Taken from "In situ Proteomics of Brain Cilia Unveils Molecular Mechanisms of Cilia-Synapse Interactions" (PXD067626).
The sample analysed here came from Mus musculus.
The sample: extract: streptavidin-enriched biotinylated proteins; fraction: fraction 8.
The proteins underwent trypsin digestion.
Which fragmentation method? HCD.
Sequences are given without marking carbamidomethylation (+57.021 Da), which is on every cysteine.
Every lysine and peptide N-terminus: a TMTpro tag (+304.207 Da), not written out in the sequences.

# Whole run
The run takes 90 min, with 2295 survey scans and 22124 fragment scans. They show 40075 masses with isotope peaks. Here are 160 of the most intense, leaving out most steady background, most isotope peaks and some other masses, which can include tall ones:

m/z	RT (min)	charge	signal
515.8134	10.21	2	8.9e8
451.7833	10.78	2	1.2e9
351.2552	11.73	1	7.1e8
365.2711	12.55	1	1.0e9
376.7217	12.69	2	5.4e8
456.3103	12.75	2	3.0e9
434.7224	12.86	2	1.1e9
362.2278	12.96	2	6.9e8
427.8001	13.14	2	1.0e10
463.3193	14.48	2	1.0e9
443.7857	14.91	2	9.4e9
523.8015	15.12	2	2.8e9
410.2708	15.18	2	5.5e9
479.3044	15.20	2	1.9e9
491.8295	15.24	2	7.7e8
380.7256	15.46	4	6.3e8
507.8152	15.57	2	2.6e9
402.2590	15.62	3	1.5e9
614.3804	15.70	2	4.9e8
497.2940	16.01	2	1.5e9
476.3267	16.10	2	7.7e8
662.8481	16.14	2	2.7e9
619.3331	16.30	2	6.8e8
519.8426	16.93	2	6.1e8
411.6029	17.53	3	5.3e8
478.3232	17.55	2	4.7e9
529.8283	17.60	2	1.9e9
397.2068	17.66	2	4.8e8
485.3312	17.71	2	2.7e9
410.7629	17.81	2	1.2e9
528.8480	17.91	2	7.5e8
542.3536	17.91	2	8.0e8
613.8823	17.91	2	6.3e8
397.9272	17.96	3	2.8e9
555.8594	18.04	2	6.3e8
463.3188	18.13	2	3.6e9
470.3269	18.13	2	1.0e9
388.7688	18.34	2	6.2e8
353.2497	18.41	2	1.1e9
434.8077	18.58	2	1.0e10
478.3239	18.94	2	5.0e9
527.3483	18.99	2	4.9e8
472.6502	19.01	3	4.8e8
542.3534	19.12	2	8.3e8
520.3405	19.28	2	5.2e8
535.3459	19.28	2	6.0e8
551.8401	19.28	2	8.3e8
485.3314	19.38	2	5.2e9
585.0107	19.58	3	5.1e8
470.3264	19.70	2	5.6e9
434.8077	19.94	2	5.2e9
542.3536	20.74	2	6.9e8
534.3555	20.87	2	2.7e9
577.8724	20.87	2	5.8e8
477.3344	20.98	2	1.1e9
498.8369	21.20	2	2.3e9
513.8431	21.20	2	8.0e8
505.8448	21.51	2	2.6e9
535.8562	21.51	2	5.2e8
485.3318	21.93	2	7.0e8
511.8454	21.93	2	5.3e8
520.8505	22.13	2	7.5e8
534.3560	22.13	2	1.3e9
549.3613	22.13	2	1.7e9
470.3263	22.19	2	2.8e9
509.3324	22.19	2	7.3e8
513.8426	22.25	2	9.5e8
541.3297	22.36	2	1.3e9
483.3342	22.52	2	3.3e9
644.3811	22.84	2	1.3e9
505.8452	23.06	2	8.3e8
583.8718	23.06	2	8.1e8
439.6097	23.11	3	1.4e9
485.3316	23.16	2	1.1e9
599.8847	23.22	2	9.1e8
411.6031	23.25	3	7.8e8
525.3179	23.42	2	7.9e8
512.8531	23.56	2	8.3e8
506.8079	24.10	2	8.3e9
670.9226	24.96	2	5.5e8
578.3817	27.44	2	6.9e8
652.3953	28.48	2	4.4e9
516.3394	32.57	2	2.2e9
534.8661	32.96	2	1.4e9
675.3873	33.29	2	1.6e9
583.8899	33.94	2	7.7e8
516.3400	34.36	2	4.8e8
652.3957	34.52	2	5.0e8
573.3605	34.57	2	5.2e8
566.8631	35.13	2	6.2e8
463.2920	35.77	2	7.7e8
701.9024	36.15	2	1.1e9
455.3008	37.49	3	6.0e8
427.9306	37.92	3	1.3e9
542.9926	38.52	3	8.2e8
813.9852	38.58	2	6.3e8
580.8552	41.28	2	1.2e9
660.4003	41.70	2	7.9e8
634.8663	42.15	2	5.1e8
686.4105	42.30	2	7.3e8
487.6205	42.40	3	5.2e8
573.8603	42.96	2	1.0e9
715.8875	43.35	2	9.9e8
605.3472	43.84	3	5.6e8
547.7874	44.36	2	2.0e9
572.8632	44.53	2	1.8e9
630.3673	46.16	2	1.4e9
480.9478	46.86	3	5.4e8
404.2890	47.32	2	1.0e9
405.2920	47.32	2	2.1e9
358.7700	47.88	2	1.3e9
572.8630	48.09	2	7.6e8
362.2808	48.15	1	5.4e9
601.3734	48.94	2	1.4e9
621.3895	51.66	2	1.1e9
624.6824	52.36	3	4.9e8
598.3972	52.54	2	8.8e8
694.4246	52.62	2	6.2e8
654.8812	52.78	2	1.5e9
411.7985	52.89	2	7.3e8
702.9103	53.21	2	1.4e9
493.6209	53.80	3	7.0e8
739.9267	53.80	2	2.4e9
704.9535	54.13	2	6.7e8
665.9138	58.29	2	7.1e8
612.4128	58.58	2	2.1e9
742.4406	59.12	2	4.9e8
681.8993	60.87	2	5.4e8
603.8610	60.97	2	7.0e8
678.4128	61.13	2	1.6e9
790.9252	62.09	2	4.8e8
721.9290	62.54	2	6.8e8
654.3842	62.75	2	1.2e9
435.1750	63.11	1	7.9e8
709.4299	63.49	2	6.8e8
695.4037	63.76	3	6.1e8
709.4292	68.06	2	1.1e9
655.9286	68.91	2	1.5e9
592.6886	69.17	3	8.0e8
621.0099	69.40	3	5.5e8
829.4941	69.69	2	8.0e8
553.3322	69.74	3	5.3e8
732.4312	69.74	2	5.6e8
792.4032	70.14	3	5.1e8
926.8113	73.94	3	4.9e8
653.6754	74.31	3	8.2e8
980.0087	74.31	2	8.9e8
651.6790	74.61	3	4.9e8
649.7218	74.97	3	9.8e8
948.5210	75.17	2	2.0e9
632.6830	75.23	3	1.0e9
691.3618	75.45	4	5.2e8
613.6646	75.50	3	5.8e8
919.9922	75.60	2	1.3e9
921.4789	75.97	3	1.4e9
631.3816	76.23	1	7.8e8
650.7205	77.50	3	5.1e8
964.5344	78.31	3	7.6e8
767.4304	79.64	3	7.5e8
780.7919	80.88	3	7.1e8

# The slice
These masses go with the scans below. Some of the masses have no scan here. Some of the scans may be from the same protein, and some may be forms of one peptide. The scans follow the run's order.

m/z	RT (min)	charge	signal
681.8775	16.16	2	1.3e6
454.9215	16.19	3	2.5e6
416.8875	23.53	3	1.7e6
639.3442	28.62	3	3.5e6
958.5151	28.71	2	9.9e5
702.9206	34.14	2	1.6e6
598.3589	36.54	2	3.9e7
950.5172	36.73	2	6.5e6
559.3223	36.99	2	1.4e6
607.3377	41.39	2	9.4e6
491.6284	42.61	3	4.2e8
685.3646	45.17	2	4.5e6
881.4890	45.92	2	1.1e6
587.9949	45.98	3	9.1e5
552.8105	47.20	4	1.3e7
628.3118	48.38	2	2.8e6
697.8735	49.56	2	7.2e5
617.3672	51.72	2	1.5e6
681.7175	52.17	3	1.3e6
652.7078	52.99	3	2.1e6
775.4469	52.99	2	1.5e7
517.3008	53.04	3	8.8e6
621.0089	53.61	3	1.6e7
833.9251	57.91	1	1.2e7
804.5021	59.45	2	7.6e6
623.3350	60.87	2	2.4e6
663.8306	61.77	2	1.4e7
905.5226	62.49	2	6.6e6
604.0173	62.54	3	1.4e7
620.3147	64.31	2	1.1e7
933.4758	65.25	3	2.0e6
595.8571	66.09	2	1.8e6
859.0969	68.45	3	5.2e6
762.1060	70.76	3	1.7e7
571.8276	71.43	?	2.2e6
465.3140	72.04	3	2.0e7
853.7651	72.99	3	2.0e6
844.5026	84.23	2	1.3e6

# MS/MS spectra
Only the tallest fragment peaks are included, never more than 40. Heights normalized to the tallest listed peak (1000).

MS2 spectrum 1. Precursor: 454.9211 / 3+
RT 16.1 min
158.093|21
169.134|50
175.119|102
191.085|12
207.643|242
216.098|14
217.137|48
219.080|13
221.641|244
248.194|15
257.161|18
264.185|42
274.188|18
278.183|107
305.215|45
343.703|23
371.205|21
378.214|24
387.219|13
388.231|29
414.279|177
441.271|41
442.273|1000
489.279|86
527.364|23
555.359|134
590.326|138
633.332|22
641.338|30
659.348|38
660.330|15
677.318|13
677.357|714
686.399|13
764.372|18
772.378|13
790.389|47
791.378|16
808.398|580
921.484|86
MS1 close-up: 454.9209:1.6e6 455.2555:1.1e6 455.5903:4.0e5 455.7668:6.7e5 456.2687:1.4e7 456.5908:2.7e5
Plausible peptides:
  HIMSTTNVR - confident
Ions assigned: 158.09 is y1-17, 175.12 is y1, 191.09 is internal MS-28, 216.10 is internal TN, 219.08 is internal MS, 221.64 is b1^2, 257.16 is y2-17, 274.19 is y2, 278.18 is b2^2, 305.22 is tag ion, 343.70 is b3^2, 371.21 is y3-17, 378.21 is b4-18^2, 387.22 is b4^2, 388.23 is y3, 414.28 is a1, 442.27 is b1, 489.28 is y4, 527.36 is a2, 555.36 is b2, 590.33 is y5, 659.35 is y6-18, 660.33 is y6-17, 677.36 is y6, 686.40 is b3, 790.39 is y7-18, 791.38 is y7-17, 808.40 is y7, 921.48 is y8

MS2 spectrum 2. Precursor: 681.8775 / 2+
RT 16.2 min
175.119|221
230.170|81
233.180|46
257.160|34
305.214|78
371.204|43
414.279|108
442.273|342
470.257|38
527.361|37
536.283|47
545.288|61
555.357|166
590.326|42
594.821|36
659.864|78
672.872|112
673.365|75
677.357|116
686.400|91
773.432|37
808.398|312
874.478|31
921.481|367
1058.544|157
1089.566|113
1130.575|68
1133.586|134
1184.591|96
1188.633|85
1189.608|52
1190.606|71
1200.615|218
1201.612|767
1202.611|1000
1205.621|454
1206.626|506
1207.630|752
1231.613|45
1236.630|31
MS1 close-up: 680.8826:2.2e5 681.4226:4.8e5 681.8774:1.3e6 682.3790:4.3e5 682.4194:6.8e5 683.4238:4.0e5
Same neutral mass as scan 1, at another charge and at about the same time. The peaks in common include scan 1's b1, b2, b3, y1, y5, y6, y7 and y8.
Plausible peptides:
  HIMSTTNVR - confident
Ions assigned: 175.12 is y1, 257.16 is y2-17, 305.21 is tag ion, 371.20 is y3-17, 414.28 is a1, 442.27 is b1, 527.36 is a2, 536.28 is b7-18^2, 545.29 is b7^2, 555.36 is b2, 590.33 is y5, 594.82 is b8^2, 672.87 is parent-18^2, 673.37 is parent-17^2, 677.36 is y6, 686.40 is b3, 773.43 is b4, 808.40 is y7, 874.48 is b5, 921.48 is y8, 1089.57 is b7, 1188.63 is b8

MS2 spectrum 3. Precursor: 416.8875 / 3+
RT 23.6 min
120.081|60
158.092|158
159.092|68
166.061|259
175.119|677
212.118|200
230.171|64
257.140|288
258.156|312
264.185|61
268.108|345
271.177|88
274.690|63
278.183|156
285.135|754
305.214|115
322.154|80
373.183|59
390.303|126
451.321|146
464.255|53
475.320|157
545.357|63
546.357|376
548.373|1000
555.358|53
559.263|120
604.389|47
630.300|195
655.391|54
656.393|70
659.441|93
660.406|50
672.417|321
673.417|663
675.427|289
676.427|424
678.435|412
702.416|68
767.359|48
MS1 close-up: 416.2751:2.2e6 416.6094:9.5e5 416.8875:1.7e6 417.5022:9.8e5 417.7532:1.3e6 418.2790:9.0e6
Plausible peptides:
  IHAWDM[+15.9949]R - probable
Ions assigned: 158.09 is y1-17, 159.09 is immonium W, 175.12 is y1, 258.16 is y2-64, 278.18 is b2^2, 305.21 is tag ion, 322.15 is y2, 373.18 is y3-64, 390.30 is a1, 464.26 is b5^2, 555.36 is b2, 559.26 is y4-64, 630.30 is y5-64, 767.36 is y6-64

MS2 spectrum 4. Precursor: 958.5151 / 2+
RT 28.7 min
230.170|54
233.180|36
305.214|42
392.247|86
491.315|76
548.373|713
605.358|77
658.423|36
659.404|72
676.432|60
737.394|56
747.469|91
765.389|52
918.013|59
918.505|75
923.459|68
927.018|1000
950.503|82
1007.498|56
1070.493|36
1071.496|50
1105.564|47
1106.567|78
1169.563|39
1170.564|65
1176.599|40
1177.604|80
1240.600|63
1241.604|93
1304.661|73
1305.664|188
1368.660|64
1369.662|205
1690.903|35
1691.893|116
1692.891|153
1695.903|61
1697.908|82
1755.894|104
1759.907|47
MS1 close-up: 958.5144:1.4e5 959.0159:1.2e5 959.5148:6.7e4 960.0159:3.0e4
Plausible peptides:
  SVNCGTM[+15.9949]VAQPK - confident
Ions assigned: 305.21 is tag ion, 392.25 is b1, 491.32 is b2, 548.37 is y2, 605.36 is b3, 658.42 is y3-18, 659.40 is y3-17, 676.43 is y3, 737.39 is a4, 747.47 is y4, 765.39 is b4, 923.46 is b6, 1070.49 is b7, 1105.56 is b8-64, 1169.56 is b8, 1176.60 is b9-64, 1240.60 is b9, 1241.60 is b9+i, 1304.66 is b10-64, 1368.66 is b10

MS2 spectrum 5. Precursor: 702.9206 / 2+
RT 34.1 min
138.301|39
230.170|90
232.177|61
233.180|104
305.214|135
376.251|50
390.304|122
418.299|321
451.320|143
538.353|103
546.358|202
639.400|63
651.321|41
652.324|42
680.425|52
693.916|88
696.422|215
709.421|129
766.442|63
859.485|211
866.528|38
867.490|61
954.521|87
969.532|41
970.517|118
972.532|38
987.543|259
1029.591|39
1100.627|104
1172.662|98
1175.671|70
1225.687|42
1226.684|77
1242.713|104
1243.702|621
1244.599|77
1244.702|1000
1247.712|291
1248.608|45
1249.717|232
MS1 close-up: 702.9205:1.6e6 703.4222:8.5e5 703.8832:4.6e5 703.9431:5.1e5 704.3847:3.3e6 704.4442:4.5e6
Plausible peptides:
  IQYGTSK - confident
Ions assigned: 305.21 is tag ion, 390.30 is a1, 418.30 is b1, 451.32 is y1, 538.35 is y2, 546.36 is b2, 639.40 is y3, 693.92 is parent-18^2, 696.42 is y4, 709.42 is b3, 766.44 is b4, 859.49 is y5, 867.49 is b5, 954.52 is b6, 969.53 is y6-18, 970.52 is y6-17, 987.54 is y6

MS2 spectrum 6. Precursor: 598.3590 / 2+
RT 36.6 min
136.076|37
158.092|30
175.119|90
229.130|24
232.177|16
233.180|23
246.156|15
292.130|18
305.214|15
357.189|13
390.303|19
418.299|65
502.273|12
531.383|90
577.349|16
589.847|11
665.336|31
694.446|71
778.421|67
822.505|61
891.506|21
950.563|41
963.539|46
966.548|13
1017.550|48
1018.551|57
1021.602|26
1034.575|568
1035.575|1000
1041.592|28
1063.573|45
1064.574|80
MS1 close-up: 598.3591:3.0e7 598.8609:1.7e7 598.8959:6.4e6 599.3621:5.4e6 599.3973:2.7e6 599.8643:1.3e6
Plausible peptides:
  LLYQQAR - confident
Ions assigned: 136.08 is immonium Y, 158.09 is y1-17, 175.12 is y1, 229.13 is y2-17, 246.16 is y2, 305.21 is tag ion, 357.19 is y3-17, 390.30 is a1, 418.30 is b1, 502.27 is y4, 531.38 is b2, 589.85 is parent-17^2, 665.34 is y5, 694.45 is b3, 778.42 is y6, 822.51 is b4, 950.56 is b5, 1021.60 is b6

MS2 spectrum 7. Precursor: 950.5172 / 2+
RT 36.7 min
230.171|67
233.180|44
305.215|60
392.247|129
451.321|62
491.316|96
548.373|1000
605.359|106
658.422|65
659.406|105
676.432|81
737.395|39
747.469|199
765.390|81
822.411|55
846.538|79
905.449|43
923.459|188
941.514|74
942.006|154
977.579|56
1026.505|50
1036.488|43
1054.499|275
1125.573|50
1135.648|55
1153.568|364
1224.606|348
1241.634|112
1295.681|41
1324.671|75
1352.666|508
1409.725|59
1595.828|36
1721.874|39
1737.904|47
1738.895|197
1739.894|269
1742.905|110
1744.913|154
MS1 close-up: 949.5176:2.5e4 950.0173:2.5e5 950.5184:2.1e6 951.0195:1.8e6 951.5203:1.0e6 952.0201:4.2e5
Compared with scan 4, the neutral mass is about 16.00 Da lighter. The peaks in common include scan 4's b1, b2, b3, b4, b6, y2, y3 and y4. Shifted by that mass: scan 4's b7 to 1054.50, b8 to 1153.57, b9 to 1224.61, b10 to 1352.67.
Plausible peptides:
  SVNCGTMVAQPK - confident
Ions assigned: 305.22 is tag ion, 392.25 is b1, 451.32 is y1, 491.32 is b2, 548.37 is y2, 605.36 is b3, 658.42 is y3-18, 659.41 is y3-17, 676.43 is y3, 737.40 is a4, 747.47 is y4, 765.39 is b4, 822.41 is b5, 846.54 is y5, 905.45 is b6-18, 923.46 is b6, 941.51 is parent-18^2, 942.01 is parent-17^2, 977.58 is y6, 1026.51 is a7, 1036.49 is b7-18, 1054.50 is b7, 1125.57 is a8, 1135.65 is y8, 1153.57 is b8, 1224.61 is b9, 1295.68 is y9, 1324.67 is a10, 1352.67 is b10, 1409.73 is y10

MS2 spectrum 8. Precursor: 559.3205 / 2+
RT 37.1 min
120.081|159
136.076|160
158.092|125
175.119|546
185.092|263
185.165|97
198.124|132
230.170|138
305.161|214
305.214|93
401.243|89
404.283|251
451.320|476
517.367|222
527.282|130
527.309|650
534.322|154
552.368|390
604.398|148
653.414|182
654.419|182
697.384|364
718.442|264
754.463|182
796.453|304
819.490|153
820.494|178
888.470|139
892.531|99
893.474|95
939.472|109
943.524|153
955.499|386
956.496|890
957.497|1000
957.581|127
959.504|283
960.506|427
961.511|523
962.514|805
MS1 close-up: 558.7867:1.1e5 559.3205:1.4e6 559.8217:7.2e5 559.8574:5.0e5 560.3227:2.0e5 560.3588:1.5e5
Plausible peptides:
  GATYVFR - probable
Ions assigned: 120.08 is immonium F, 136.08 is immonium Y, 158.09 is y1-17, 175.12 is y1, 305.16 is y2-17, 305.21 is tag ion, 534.32 is b3, 697.38 is b4, 796.45 is b5, 943.52 is b6

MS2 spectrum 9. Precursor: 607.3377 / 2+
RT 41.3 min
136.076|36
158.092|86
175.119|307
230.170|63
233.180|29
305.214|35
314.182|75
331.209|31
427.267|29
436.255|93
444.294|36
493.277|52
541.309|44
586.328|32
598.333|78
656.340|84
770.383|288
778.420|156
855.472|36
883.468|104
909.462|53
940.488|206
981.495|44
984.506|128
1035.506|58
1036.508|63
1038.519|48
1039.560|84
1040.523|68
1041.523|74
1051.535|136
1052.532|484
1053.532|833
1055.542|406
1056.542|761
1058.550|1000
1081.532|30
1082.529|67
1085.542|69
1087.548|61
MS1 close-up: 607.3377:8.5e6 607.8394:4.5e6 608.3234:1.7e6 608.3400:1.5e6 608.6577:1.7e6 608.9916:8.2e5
Plausible peptides:
  MGYNIGVR - confident
Ions assigned: 136.08 is immonium Y, 158.09 is y1-17, 175.12 is y1, 305.21 is tag ion, 314.18 is y3-17, 331.21 is y3, 427.27 is y4-17, 436.26 is b1, 444.29 is y4, 493.28 is b2, 541.31 is y5-17, 598.33 is parent-18^2, 656.34 is b3, 770.38 is b4, 778.42 is y7, 855.47 is a5, 883.47 is b5, 940.49 is b6, 1039.56 is b7

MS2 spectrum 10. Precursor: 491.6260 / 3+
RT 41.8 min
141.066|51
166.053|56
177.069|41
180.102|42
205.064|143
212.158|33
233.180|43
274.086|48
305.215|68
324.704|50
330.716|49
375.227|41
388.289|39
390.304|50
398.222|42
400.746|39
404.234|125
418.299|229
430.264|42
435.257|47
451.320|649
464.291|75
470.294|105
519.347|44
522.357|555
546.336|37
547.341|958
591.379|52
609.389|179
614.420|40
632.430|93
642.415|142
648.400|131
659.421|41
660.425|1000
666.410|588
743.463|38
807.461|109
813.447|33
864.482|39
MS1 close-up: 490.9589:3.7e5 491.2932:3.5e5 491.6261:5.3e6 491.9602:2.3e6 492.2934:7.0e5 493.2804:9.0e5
Plausible peptides:
  IEIM[+15.9949]GSAK - confident
Ions assigned: 177.07 is internal M[+15.9949]G-28, 205.06 is internal M[+15.9949]G, 305.22 is tag ion, 324.70 is y4-18^2, 390.30 is a1, 398.22 is y5-18^2, 418.30 is b1, 451.32 is y1, 470.29 is parent-64^3, 519.35 is a2, 522.36 is y2, 547.34 is b2, 591.38 is y3-18, 609.39 is y3, 632.43 is a3, 642.42 is b3-18, 648.40 is y4-18, 660.43 is b3, 666.41 is y4, 743.46 is b4-64, 807.46 is b4, 813.45 is y5, 864.48 is b5

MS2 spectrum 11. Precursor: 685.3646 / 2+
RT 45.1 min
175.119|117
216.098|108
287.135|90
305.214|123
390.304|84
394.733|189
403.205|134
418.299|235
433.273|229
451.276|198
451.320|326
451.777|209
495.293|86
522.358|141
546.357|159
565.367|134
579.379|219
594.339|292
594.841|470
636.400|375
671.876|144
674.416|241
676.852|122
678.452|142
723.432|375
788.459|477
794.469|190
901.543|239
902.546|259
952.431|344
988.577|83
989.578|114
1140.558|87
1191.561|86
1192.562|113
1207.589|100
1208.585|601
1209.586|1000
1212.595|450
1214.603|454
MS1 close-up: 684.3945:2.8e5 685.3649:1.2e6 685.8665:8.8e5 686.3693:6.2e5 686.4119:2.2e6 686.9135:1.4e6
Plausible peptides:
  IFICENNR - possible
Ions assigned: 175.12 is y1, 305.21 is tag ion, 390.30 is a1, 403.21 is y3, 418.30 is b1, 565.37 is b2, 676.85 is parent-17^2, 678.45 is b3, 952.43 is y7

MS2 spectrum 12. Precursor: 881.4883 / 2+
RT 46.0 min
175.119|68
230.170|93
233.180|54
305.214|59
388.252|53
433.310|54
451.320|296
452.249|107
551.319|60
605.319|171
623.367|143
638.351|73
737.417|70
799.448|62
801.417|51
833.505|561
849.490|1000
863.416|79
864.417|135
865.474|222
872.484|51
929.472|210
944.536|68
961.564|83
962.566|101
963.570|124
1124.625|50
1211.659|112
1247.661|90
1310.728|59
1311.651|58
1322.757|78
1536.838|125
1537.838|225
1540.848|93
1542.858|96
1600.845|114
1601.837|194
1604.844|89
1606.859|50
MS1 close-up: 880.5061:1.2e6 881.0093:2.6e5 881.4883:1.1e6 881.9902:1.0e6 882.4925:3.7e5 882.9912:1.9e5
Plausible peptides:
  M[+15.9949]VSYQPLGDK - confident
Ions assigned: 305.21 is tag ion, 433.31 is y1-18, 451.32 is y1, 452.25 is b1, 551.32 is b2, 623.37 is y3, 638.35 is b3, 737.42 is b4-64, 801.42 is b4, 833.51 is y5, 849.49 is parent-64^2, 865.47 is b5-64, 872.48 is parent-18^2, 929.47 is b5, 944.54 is y6-17, 961.56 is y6, 1124.63 is y7, 1211.66 is y8, 1247.66 is b9-64, 1310.73 is y9, 1311.65 is b9

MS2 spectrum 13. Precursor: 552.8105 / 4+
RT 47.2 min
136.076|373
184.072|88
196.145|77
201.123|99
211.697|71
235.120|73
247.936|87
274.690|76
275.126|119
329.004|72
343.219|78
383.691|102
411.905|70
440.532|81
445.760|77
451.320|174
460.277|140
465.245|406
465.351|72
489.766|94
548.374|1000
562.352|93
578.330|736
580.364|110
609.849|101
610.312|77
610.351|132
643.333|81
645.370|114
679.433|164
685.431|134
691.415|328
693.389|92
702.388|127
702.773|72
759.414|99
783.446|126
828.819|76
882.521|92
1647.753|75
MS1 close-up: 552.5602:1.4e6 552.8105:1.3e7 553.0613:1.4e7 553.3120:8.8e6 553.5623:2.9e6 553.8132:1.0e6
Plausible peptides:
  CLLNNADLAPHHPK - confident
Ions assigned: 235.12 is internal PH, 274.69 is y2^2, 275.13 is internal HH, 343.22 is y3^2, 451.32 is y1, 460.28 is y5^2, 465.25 is b1, 548.37 is y2, 578.33 is b2, 609.85 is y8^2, 610.35 is y8^2+i, 645.37 is y9^2, 685.43 is y3, 691.42 is b3, 693.39 is y10-18^2, 702.39 is y10^2, 759.41 is y11^2

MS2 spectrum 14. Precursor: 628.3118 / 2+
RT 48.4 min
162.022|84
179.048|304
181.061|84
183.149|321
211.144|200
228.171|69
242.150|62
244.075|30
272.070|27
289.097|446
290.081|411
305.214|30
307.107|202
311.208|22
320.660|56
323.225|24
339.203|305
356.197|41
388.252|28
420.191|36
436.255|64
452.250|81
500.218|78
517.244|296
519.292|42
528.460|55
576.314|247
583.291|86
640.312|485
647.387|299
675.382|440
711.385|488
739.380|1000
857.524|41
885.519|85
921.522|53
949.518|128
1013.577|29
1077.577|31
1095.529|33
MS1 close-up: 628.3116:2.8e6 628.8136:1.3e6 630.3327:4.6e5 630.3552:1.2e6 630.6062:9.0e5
Plausible peptides:
  M[+15.9949]MGVPLQC - possible
  MM[+15.9949]GVPLQC - possible
The doubt is over which residue is modified.
Ions assigned, assuming the first: 179.05 is y1, 183.15 is internal PL-28, 211.14 is internal PL, 242.15 is internal LQ, 289.10 is y2-18, 290.08 is y2-17, 305.21 is tag ion, 307.11 is y2, 339.20 is internal PLQ, 420.19 is y3, 452.25 is b1, 500.22 is y4-17, 517.24 is y4, 519.29 is b2-64, 576.31 is b3-64, 583.29 is b2, 640.31 is b3, 675.38 is b4-64, 711.39 is a4, 739.38 is b4, 885.52 is b6-64, 921.52 is a6, 949.52 is b6, 1013.58 is b7-64, 1077.58 is b7

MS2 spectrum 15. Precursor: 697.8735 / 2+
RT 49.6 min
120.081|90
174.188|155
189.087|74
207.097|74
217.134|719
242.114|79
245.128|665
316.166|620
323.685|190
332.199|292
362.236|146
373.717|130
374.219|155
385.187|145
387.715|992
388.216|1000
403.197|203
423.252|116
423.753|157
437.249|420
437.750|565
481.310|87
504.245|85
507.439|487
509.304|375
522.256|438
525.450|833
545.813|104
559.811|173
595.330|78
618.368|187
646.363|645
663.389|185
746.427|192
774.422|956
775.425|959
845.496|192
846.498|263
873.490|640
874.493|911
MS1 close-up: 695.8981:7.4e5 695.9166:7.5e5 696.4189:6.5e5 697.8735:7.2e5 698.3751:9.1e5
Plausible peptides:
  GFHQVPFAST - confident
Ions assigned: 120.08 is immonium F, 189.09 is y2-18, 207.10 is y2, 316.17 is internal PFA, 362.24 is b1, 403.20 is internal PFAS, 437.25 is b5^2, 481.31 is a2, 504.25 is y5-18, 509.30 is b2, 522.26 is y5, 618.37 is a3, 646.36 is b3, 746.43 is a4, 774.42 is b4, 775.43 is b4+i, 845.50 is a5, 873.49 is b5

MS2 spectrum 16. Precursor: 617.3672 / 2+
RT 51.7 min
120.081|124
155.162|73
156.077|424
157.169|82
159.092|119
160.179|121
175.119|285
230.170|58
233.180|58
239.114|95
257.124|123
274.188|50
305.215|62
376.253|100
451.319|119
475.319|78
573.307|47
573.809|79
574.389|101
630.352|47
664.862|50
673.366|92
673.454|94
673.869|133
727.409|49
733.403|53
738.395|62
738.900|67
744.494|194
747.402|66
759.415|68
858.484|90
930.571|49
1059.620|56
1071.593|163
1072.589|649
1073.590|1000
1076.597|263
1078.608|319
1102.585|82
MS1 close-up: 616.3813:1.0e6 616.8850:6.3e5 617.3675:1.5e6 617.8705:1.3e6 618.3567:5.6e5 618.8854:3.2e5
Plausible peptides:
  AVVVAWER - confident
Ions assigned: 159.09 is immonium W, 175.12 is y1, 305.22 is tag ion, 376.25 is b1, 475.32 is b2, 574.39 is b3, 673.45 is b4, 744.49 is b5, 759.42 is y6, 858.48 is y7, 930.57 is b6, 1059.62 is b7

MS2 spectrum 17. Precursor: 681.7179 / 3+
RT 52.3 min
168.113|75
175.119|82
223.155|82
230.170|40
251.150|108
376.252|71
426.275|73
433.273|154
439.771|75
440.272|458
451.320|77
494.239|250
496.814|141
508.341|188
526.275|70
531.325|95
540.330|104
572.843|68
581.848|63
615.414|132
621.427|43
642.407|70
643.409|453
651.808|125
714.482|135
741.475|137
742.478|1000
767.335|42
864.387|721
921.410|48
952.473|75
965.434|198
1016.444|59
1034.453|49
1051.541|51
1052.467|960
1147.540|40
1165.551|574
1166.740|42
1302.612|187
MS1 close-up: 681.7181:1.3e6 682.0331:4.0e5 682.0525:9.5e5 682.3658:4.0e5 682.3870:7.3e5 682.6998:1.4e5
Plausible peptides:
  SM[+15.9949]LEGNVVNGTIGK - likely
Ions assigned: 451.32 is y1, 508.34 is y2, 621.43 is y3, 952.47 is b6, 1051.54 is b7

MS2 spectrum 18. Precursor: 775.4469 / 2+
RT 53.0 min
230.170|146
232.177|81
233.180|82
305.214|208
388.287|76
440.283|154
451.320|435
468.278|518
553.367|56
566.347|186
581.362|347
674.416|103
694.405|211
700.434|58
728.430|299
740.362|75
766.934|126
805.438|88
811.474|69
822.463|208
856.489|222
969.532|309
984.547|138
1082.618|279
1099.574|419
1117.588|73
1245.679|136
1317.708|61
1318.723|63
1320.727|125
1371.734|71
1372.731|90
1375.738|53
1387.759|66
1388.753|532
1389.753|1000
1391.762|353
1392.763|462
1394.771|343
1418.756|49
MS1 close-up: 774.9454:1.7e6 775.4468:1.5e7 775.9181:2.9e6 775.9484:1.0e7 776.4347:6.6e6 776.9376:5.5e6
Plausible peptides:
  YLFQQDK - confident
Ions assigned: 305.21 is tag ion, 440.28 is a1, 451.32 is y1, 468.28 is b1, 553.37 is a2, 566.35 is y2, 581.36 is b2, 694.41 is y3, 700.43 is a3, 728.43 is b3, 766.93 is parent-17^2, 805.44 is y4-17, 822.46 is y4, 856.49 is b4, 969.53 is y5, 984.55 is b5, 1082.62 is y6, 1099.57 is b6

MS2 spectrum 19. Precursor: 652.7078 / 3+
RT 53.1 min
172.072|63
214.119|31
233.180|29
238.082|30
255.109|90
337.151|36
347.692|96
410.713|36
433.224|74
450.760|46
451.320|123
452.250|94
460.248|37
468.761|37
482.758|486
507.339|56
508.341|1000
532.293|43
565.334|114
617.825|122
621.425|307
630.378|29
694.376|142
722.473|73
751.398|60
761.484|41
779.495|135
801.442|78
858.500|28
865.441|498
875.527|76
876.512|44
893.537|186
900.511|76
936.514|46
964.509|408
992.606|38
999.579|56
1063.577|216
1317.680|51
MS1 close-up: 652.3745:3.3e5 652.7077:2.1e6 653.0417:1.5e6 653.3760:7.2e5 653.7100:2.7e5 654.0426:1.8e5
Plausible peptides:
  M[+15.9949]LEGNVVNGTIGK - confident
Ions assigned: 172.07 is internal GN, 214.12 is internal NV, 451.32 is y1, 452.25 is b1, 508.34 is y2, 565.33 is b2, 621.43 is y3, 630.38 is b3-64, 694.38 is b3, 722.47 is y4, 751.40 is b4, 761.48 is y5-18, 779.50 is y5, 801.44 is b5-64, 865.44 is b5, 875.53 is y6-18, 876.51 is y6-17, 893.54 is y6, 900.51 is b6-64, 936.51 is a6, 964.51 is b6, 992.61 is y7, 999.58 is b7-64, 1063.58 is b7, 1317.68 is b10-18

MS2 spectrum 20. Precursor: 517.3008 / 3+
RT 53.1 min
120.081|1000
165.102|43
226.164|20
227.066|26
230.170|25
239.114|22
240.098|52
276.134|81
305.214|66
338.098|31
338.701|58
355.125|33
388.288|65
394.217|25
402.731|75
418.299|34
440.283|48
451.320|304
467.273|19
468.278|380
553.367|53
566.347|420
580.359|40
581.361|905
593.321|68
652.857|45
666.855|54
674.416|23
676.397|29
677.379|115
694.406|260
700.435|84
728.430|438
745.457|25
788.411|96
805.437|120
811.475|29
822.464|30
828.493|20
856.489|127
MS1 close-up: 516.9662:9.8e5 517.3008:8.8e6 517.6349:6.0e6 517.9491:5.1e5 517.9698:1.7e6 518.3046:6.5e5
Same neutral mass as scan 18, in a different charge state and at about the same time. Recurring here: scan 18's b1, b2, b3, b4, y1, y2, y3 and y4.
Plausible peptides:
  YLFQQDK - confident
Ions assigned: 120.08 is immonium F, 226.16 is y1^2, 276.13 is internal FQ, 305.21 is tag ion, 338.70 is y3-18^2, 402.73 is y4-18^2, 440.28 is a1, 451.32 is y1, 468.28 is b1, 553.37 is a2, 566.35 is y2, 581.36 is b2, 676.40 is y3-18, 677.38 is y3-17, 694.41 is y3, 700.44 is a3, 728.43 is b3, 805.44 is y4-17, 822.46 is y4, 828.49 is a4, 856.49 is b4

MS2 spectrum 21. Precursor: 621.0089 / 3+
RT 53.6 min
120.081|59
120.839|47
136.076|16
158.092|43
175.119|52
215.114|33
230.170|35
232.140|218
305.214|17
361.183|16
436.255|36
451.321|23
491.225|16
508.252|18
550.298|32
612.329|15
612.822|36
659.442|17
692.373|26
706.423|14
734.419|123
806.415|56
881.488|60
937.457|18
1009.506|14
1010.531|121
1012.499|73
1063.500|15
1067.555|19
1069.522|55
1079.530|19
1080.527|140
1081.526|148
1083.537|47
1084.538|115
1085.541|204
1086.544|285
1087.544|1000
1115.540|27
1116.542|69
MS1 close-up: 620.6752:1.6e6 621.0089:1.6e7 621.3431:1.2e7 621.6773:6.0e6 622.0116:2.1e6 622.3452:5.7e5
Plausible peptides: not identified

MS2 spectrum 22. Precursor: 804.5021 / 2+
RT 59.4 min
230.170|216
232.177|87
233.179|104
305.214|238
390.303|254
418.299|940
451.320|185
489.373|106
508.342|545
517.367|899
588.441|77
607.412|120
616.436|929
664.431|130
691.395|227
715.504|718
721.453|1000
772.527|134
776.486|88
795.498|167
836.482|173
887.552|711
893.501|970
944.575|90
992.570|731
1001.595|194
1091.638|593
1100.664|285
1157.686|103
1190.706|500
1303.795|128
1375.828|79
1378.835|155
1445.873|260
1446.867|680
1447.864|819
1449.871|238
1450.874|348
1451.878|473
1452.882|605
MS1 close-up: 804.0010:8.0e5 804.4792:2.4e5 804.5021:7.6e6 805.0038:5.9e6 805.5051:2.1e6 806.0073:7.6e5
Plausible peptides:
  LVVVGDGGVGK - confident
Ions assigned: 305.21 is tag ion, 390.30 is a1, 418.30 is b1, 451.32 is y1, 489.37 is a2, 508.34 is y2, 517.37 is b2, 588.44 is a3, 607.41 is y3, 616.44 is b3, 664.43 is y4, 715.50 is b4, 721.45 is y5, 772.53 is b5, 795.50 is parent-18^2, 836.48 is y6, 887.55 is b6, 893.50 is y7, 944.58 is b7, 992.57 is y8, 1001.60 is b8, 1091.64 is y9, 1100.66 is b9, 1157.69 is b10, 1190.71 is y10

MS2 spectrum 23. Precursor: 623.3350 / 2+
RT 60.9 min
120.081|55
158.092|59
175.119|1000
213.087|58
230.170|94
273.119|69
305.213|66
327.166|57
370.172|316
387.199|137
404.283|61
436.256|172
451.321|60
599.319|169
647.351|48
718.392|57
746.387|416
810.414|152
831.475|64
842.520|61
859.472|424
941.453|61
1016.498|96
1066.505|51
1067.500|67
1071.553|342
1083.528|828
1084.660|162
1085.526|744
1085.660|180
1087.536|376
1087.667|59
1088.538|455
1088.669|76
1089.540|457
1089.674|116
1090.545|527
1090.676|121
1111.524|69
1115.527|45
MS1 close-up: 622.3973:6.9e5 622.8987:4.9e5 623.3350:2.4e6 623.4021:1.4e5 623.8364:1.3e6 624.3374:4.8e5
Plausible peptides:
  MYFLPDR - confident
Ions assigned: 120.08 is immonium F, 158.09 is y1-17, 175.12 is y1, 213.09 is internal PD, 273.12 is y2-17, 305.21 is tag ion, 370.17 is y3-17, 387.20 is y3, 436.26 is b1, 599.32 is b2, 647.35 is y5, 718.39 is a3, 746.39 is b3, 810.41 is y6, 831.48 is a4, 859.47 is b4, 1071.55 is b6

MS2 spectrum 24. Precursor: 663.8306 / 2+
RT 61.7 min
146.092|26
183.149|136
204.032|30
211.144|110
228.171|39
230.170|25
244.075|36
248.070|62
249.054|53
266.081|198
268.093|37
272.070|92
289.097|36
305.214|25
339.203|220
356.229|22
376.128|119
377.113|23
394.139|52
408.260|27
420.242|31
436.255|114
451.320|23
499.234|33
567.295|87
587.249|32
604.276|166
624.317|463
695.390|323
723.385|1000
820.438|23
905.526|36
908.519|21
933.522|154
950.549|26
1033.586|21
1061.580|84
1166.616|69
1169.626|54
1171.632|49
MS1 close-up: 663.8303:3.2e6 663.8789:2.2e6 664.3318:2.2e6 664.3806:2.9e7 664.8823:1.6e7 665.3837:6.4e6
Plausible peptides:
  MMGVPLQCS - confident
Ions assigned: 183.15 is internal PL-28, 211.14 is internal PL, 248.07 is y2-18, 266.08 is y2, 289.10 is internal QC, 305.21 is tag ion, 339.20 is internal PLQ, 376.13 is y3-18, 377.11 is y3-17, 394.14 is y3, 408.26 is a1, 436.26 is b1, 499.23 is internal PLQC, 567.30 is b2, 587.25 is y5-17, 604.28 is y5, 624.32 is b3, 695.39 is a4, 723.39 is b4, 820.44 is b5, 905.53 is a6, 933.52 is b6, 1033.59 is a7, 1061.58 is b7

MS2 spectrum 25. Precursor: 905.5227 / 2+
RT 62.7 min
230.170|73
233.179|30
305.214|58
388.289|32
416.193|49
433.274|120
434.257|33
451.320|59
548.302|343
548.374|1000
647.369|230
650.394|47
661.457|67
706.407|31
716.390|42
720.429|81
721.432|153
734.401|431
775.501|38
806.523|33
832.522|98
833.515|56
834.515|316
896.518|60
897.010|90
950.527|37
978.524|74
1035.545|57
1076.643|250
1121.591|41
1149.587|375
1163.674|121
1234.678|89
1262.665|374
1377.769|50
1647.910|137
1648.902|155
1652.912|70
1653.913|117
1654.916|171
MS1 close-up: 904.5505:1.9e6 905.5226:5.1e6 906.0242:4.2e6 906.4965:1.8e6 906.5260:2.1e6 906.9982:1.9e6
Plausible peptides:
  QDVSPFGNIPK - confident
Ions assigned: 305.21 is tag ion, 416.19 is internal PFGN, 433.27 is b1, 451.32 is y1, 548.30 is b2, 548.37 is y2, 647.37 is b3, 661.46 is y3, 706.41 is a4, 716.39 is b4-18, 734.40 is b4, 775.50 is y4, 832.52 is y5, 896.52 is parent-18^2, 897.01 is parent-17^2, 950.53 is a6, 978.52 is b6, 1035.55 is b7, 1076.64 is y7, 1121.59 is a8, 1149.59 is b8, 1163.67 is y8, 1234.68 is a9, 1262.67 is b9, 1377.77 is y10

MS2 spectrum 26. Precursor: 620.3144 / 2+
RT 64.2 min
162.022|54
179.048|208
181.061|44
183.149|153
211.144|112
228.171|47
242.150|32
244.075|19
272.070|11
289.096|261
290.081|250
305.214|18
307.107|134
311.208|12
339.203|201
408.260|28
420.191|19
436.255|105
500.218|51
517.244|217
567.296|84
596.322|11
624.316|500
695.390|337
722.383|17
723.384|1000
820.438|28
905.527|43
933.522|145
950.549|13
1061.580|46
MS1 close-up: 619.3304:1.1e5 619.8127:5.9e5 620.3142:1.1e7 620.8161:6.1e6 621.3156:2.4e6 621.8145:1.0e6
Against scan 24, this peptide measures about 87.03 Da lighter. Recurring here: that scan's b1, b2, b3, b4, b5, b6 and b7. Shifted by that mass: scan 24's y2 to 179.05 (y1 here), y3 to 307.11 (y2 here), y5 to 517.24 (y4 here).
Plausible peptides:
  MMGVPLQC - confident
Ions assigned: 179.05 is y1, 183.15 is internal PL-28, 211.14 is internal PL, 242.15 is internal LQ, 289.10 is y2-18, 290.08 is y2-17, 305.21 is tag ion, 307.11 is y2, 339.20 is internal PLQ, 408.26 is a1, 420.19 is y3, 436.26 is b1, 500.22 is y4-17, 517.24 is y4, 567.30 is b2, 596.32 is a3, 624.32 is b3, 695.39 is a4, 723.38 is b4, 820.44 is b5, 905.53 is a6, 933.52 is b6, 1061.58 is b7

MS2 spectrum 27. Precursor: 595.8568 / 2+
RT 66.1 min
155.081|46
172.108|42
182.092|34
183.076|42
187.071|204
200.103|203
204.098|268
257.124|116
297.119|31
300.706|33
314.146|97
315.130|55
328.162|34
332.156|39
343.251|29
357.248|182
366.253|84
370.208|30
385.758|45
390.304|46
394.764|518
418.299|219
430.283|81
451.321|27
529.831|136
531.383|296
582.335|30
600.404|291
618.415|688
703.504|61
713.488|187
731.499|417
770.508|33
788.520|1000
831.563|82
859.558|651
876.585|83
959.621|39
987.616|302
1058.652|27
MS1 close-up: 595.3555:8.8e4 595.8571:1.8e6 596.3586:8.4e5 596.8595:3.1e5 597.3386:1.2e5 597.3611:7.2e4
Plausible peptides:
  LLSLGAQAN - confident
Ions assigned: 172.11 is internal AQ-28, 187.07 is y2-17, 200.10 is internal AQ, 204.10 is y2, 257.12 is internal GAQ, 314.15 is y3-18, 315.13 is y3-17, 328.16 is internal GAQA, 332.16 is y3, 370.21 is internal LGAQ, 390.30 is a1, 418.30 is b1, 531.38 is b2, 600.40 is b3-18, 618.42 is b3, 703.50 is a4, 713.49 is b4-18, 731.50 is b4, 770.51 is b5-18, 788.52 is b5, 831.56 is a6, 859.56 is b6, 959.62 is a7, 987.62 is b7, 1058.65 is b8

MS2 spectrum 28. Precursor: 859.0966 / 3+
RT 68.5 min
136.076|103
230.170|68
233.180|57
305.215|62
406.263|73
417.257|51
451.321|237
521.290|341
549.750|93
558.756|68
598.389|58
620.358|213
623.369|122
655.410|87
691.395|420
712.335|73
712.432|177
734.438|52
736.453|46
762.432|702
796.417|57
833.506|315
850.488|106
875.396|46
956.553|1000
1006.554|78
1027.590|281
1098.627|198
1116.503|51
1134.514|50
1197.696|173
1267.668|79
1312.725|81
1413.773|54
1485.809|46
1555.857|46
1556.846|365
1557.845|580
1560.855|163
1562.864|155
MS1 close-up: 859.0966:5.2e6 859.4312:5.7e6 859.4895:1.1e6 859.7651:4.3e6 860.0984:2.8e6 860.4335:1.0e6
Plausible peptides:
  MM[+15.9949]EYGTTMVSYQPLGDK - possible
  M[+15.9949]MEYGTTMVSYQPLGDK - possible
The doubt is over which residue is modified.
Ions assigned, assuming the first: 136.08 is immonium Y, 305.22 is tag ion, 417.26 is y5^2, 451.32 is y1, 623.37 is y3, 712.34 is b3, 736.45 is y4, 833.51 is y5, 875.40 is b4, 1116.50 is b7-18, 1134.51 is b7

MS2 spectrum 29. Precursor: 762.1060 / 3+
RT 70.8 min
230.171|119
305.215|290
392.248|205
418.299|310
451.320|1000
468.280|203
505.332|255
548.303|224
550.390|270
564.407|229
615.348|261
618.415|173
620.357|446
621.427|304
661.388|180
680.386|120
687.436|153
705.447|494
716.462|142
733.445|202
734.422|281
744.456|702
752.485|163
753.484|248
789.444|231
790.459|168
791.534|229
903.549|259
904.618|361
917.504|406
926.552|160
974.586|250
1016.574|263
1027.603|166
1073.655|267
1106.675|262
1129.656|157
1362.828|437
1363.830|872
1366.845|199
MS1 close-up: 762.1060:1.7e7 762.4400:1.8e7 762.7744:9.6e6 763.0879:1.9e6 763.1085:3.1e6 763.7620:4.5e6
Plausible peptides:
  QDLQQVLQTSSSTLK - confident
Ions assigned: 305.22 is tag ion, 451.32 is y1, 548.30 is b2, 564.41 is y2, 661.39 is b3, 752.49 is y4, 789.44 is b4, 917.50 is b5, 926.55 is y6, 1016.57 is b6, 1027.60 is y7, 1129.66 is b7

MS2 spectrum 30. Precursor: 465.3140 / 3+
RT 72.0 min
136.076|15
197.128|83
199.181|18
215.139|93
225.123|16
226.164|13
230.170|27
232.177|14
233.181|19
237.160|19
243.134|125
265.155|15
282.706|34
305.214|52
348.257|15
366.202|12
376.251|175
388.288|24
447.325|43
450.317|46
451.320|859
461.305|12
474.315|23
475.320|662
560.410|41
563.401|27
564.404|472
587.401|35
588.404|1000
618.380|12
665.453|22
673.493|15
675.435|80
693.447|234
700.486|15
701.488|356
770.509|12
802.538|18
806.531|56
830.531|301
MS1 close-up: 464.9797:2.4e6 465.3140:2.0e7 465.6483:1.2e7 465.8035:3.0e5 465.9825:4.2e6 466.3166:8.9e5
Plausible peptides:
  AVILELK - confident
Ions assigned: 215.14 is internal LE-28, 225.12 is internal LE-18, 226.16 is y1^2, 243.13 is internal LE, 282.71 is y2^2, 305.21 is tag ion, 348.26 is a1, 376.25 is b1, 447.33 is a2, 451.32 is y1, 475.32 is b2, 560.41 is a3, 564.40 is y2, 588.40 is b3, 673.49 is a4, 675.44 is y3-18, 693.45 is y3, 701.49 is b4, 802.54 is a5, 806.53 is y4, 830.53 is b5

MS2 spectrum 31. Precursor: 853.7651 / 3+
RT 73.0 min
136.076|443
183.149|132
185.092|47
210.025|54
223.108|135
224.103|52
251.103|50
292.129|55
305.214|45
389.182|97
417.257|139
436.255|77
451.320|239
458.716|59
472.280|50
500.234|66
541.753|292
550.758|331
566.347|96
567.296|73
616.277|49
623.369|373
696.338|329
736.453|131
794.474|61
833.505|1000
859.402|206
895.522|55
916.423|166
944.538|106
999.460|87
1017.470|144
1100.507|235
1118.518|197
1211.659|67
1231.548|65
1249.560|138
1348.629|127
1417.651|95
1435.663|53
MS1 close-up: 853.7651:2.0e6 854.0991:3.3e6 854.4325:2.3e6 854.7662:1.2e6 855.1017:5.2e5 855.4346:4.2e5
Relative to scan 12, this peptide measures about 797.31 Da heavier. Recurring here: that scan's y1, y3, y5 and y8. Moved by the same mass: that scan's b1 to 1249.56 (b8 here), b2 to 1348.63 (b9 here), b3 to 1435.66 (b10 here).
Plausible peptides:
  MMEYGTTMVSYQPLGDK - confident
Ions assigned: 136.08 is immonium Y, 223.11 is internal SY-28, 251.10 is internal SY, 292.13 is internal YQ, 305.21 is tag ion, 389.18 is internal YQP, 417.26 is y5^2, 436.26 is b1, 451.32 is y1, 472.28 is y6-18^2, 566.35 is y2, 567.30 is b2, 623.37 is y3, 696.34 is b3, 736.45 is y4, 833.51 is y5, 859.40 is b4, 916.42 is b5, 944.54 is y6-17, 999.46 is b6-18, 1017.47 is b6, 1100.51 is b7-18, 1118.52 is b7, 1211.66 is y8, 1231.55 is b8-18, 1249.56 is b8, 1348.63 is b9, 1417.65 is b10-18, 1435.66 is b10

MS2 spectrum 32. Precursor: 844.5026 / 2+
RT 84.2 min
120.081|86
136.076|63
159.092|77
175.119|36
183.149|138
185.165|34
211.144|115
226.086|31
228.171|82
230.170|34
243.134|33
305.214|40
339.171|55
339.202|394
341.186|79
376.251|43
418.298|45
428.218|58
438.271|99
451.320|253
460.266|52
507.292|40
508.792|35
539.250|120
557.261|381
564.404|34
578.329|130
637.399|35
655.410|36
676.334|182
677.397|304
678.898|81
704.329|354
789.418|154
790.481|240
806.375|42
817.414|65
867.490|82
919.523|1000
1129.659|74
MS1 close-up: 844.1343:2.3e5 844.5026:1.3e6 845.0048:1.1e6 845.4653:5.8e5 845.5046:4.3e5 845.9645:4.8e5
Plausible peptides:
  AMAVLEPLQVVIT - confident
Ions assigned: 305.21 is tag ion, 339.20 is internal PLQ, 376.25 is b1, 438.27 is internal PLQV, 507.29 is b2, 578.33 is b3, 677.40 is b4, 790.48 is b5, 919.52 is b6, 1129.66 is b8

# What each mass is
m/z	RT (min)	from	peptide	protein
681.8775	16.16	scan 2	HIMSTTNVR	Slc17a7
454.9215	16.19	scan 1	HIMSTTNVR	Slc17a7
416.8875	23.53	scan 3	IHAWDM[+15.9949]R	Thop1
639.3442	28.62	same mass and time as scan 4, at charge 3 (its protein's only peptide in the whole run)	SVNCGTM[+15.9949]VAQPK	Septin7 (rests on one peptide)
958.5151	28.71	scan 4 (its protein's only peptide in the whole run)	SVNCGTM[+15.9949]VAQPK	Septin7 (rests on one peptide)
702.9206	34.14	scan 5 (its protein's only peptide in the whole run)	IQYGTSK	Smarca1 (rests on one peptide)
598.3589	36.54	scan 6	LLYQQAR	Ryr2
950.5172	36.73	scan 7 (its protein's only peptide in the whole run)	SVNCGTMVAQPK	Septin7 (rests on one peptide)
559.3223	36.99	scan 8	GATYVFR	Ptprs (or a close relative)
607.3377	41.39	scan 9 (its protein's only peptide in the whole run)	MGYNIGVR	Trappc3 (rests on one peptide)
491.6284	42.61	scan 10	IEIM[+15.9949]GSAK	Ryr2
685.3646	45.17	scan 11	IFICENNR (only a guess)	Pdha1, if the peptide is right
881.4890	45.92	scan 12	M[+15.9949]VSYQPLGDK	Gad2
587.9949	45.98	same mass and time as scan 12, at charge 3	M[+15.9949]VSYQPLGDK	Gad2
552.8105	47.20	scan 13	CLLNNADLAPHHPK	Ptprs
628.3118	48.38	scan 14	M[+15.9949]MGVPLQC (site uncertain)	Gad2
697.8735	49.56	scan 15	GFHQVPFAST	Qars1
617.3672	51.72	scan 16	AVVVAWER	Vps16
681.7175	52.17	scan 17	SM[+15.9949]LEGNVVNGTIGK (uncertain)	Ryr2, if the peptide is right
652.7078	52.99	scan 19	M[+15.9949]LEGNVVNGTIGK	Ryr2
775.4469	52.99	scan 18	YLFQQDK	Gad2 (or a close relative)
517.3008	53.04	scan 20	YLFQQDK	Gad2 (or a close relative)
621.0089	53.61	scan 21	unlabelled	-
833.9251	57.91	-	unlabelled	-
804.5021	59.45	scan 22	LVVVGDGGVGK	Mras
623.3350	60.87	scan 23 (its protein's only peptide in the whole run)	MYFLPDR	Rims1 (or a close relative) (rests on one peptide)
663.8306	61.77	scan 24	MMGVPLQCS	Gad2
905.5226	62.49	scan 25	QDVSPFGNIPK	Gpc5
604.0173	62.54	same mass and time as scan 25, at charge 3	QDVSPFGNIPK	Gpc5
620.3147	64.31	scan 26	MMGVPLQC	Gad2
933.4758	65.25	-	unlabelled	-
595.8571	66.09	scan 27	LLSLGAQAN	Git1 (or a close relative)
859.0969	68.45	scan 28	MM[+15.9949]EYGTTMVSYQPLGDK (site uncertain)	Gad2
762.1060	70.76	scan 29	QDLQQVLQTSSSTLK	Gpc5
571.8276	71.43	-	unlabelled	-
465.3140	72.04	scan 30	AVILELK	Thop1
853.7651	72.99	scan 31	MMEYGTTMVSYQPLGDK	Gad2
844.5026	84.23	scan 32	AMAVLEPLQVVIT	Qars1

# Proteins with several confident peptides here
- Scans 3 and 30: 2 peptides of Thimet oligopeptidase (Thop1, Q8C1A5). These scans cover residues 311-317 and 332-338 of its 687 residues.
- Scans 6, 10 and 19: 3 peptides of Ryanodine receptor 2 (Ryr2, E9Q401). These scans cover residues 3723-3729, 3984-3996 and 4135-4142 of its 4966 residues. Scan 17 may belong here too.
- Scans 8 and 13: 2 peptides of Receptor-type tyrosine-protein phosphatase S (Ptprs, B0V2N1). These scans cover residues 874-880 and 1298-1311 of its 1907 residues. 1 of the peptides could also come from a close relative.
- Scans 12, 14, 18, 20, 24, 26, 28 and 31: 5 peptides of Glutamate decarboxylase 2 (Gad2, P48320). These scans cover residues 397-405, 425-431 and 537-553 of its 585 residues. 1 of the peptides could also come from a close relative.
- Scans 15 and 32: 2 peptides of Glutamine--tRNA ligase (Qars1, Q8BML9). These scans cover residues 568-580 and 602-611 of its 775 residues.
- Scans 25 and 29: 2 peptides of Glypican-5 (Gpc5, Q8CAL5). These scans cover residues 83-97 and 199-209 of its 572 residues.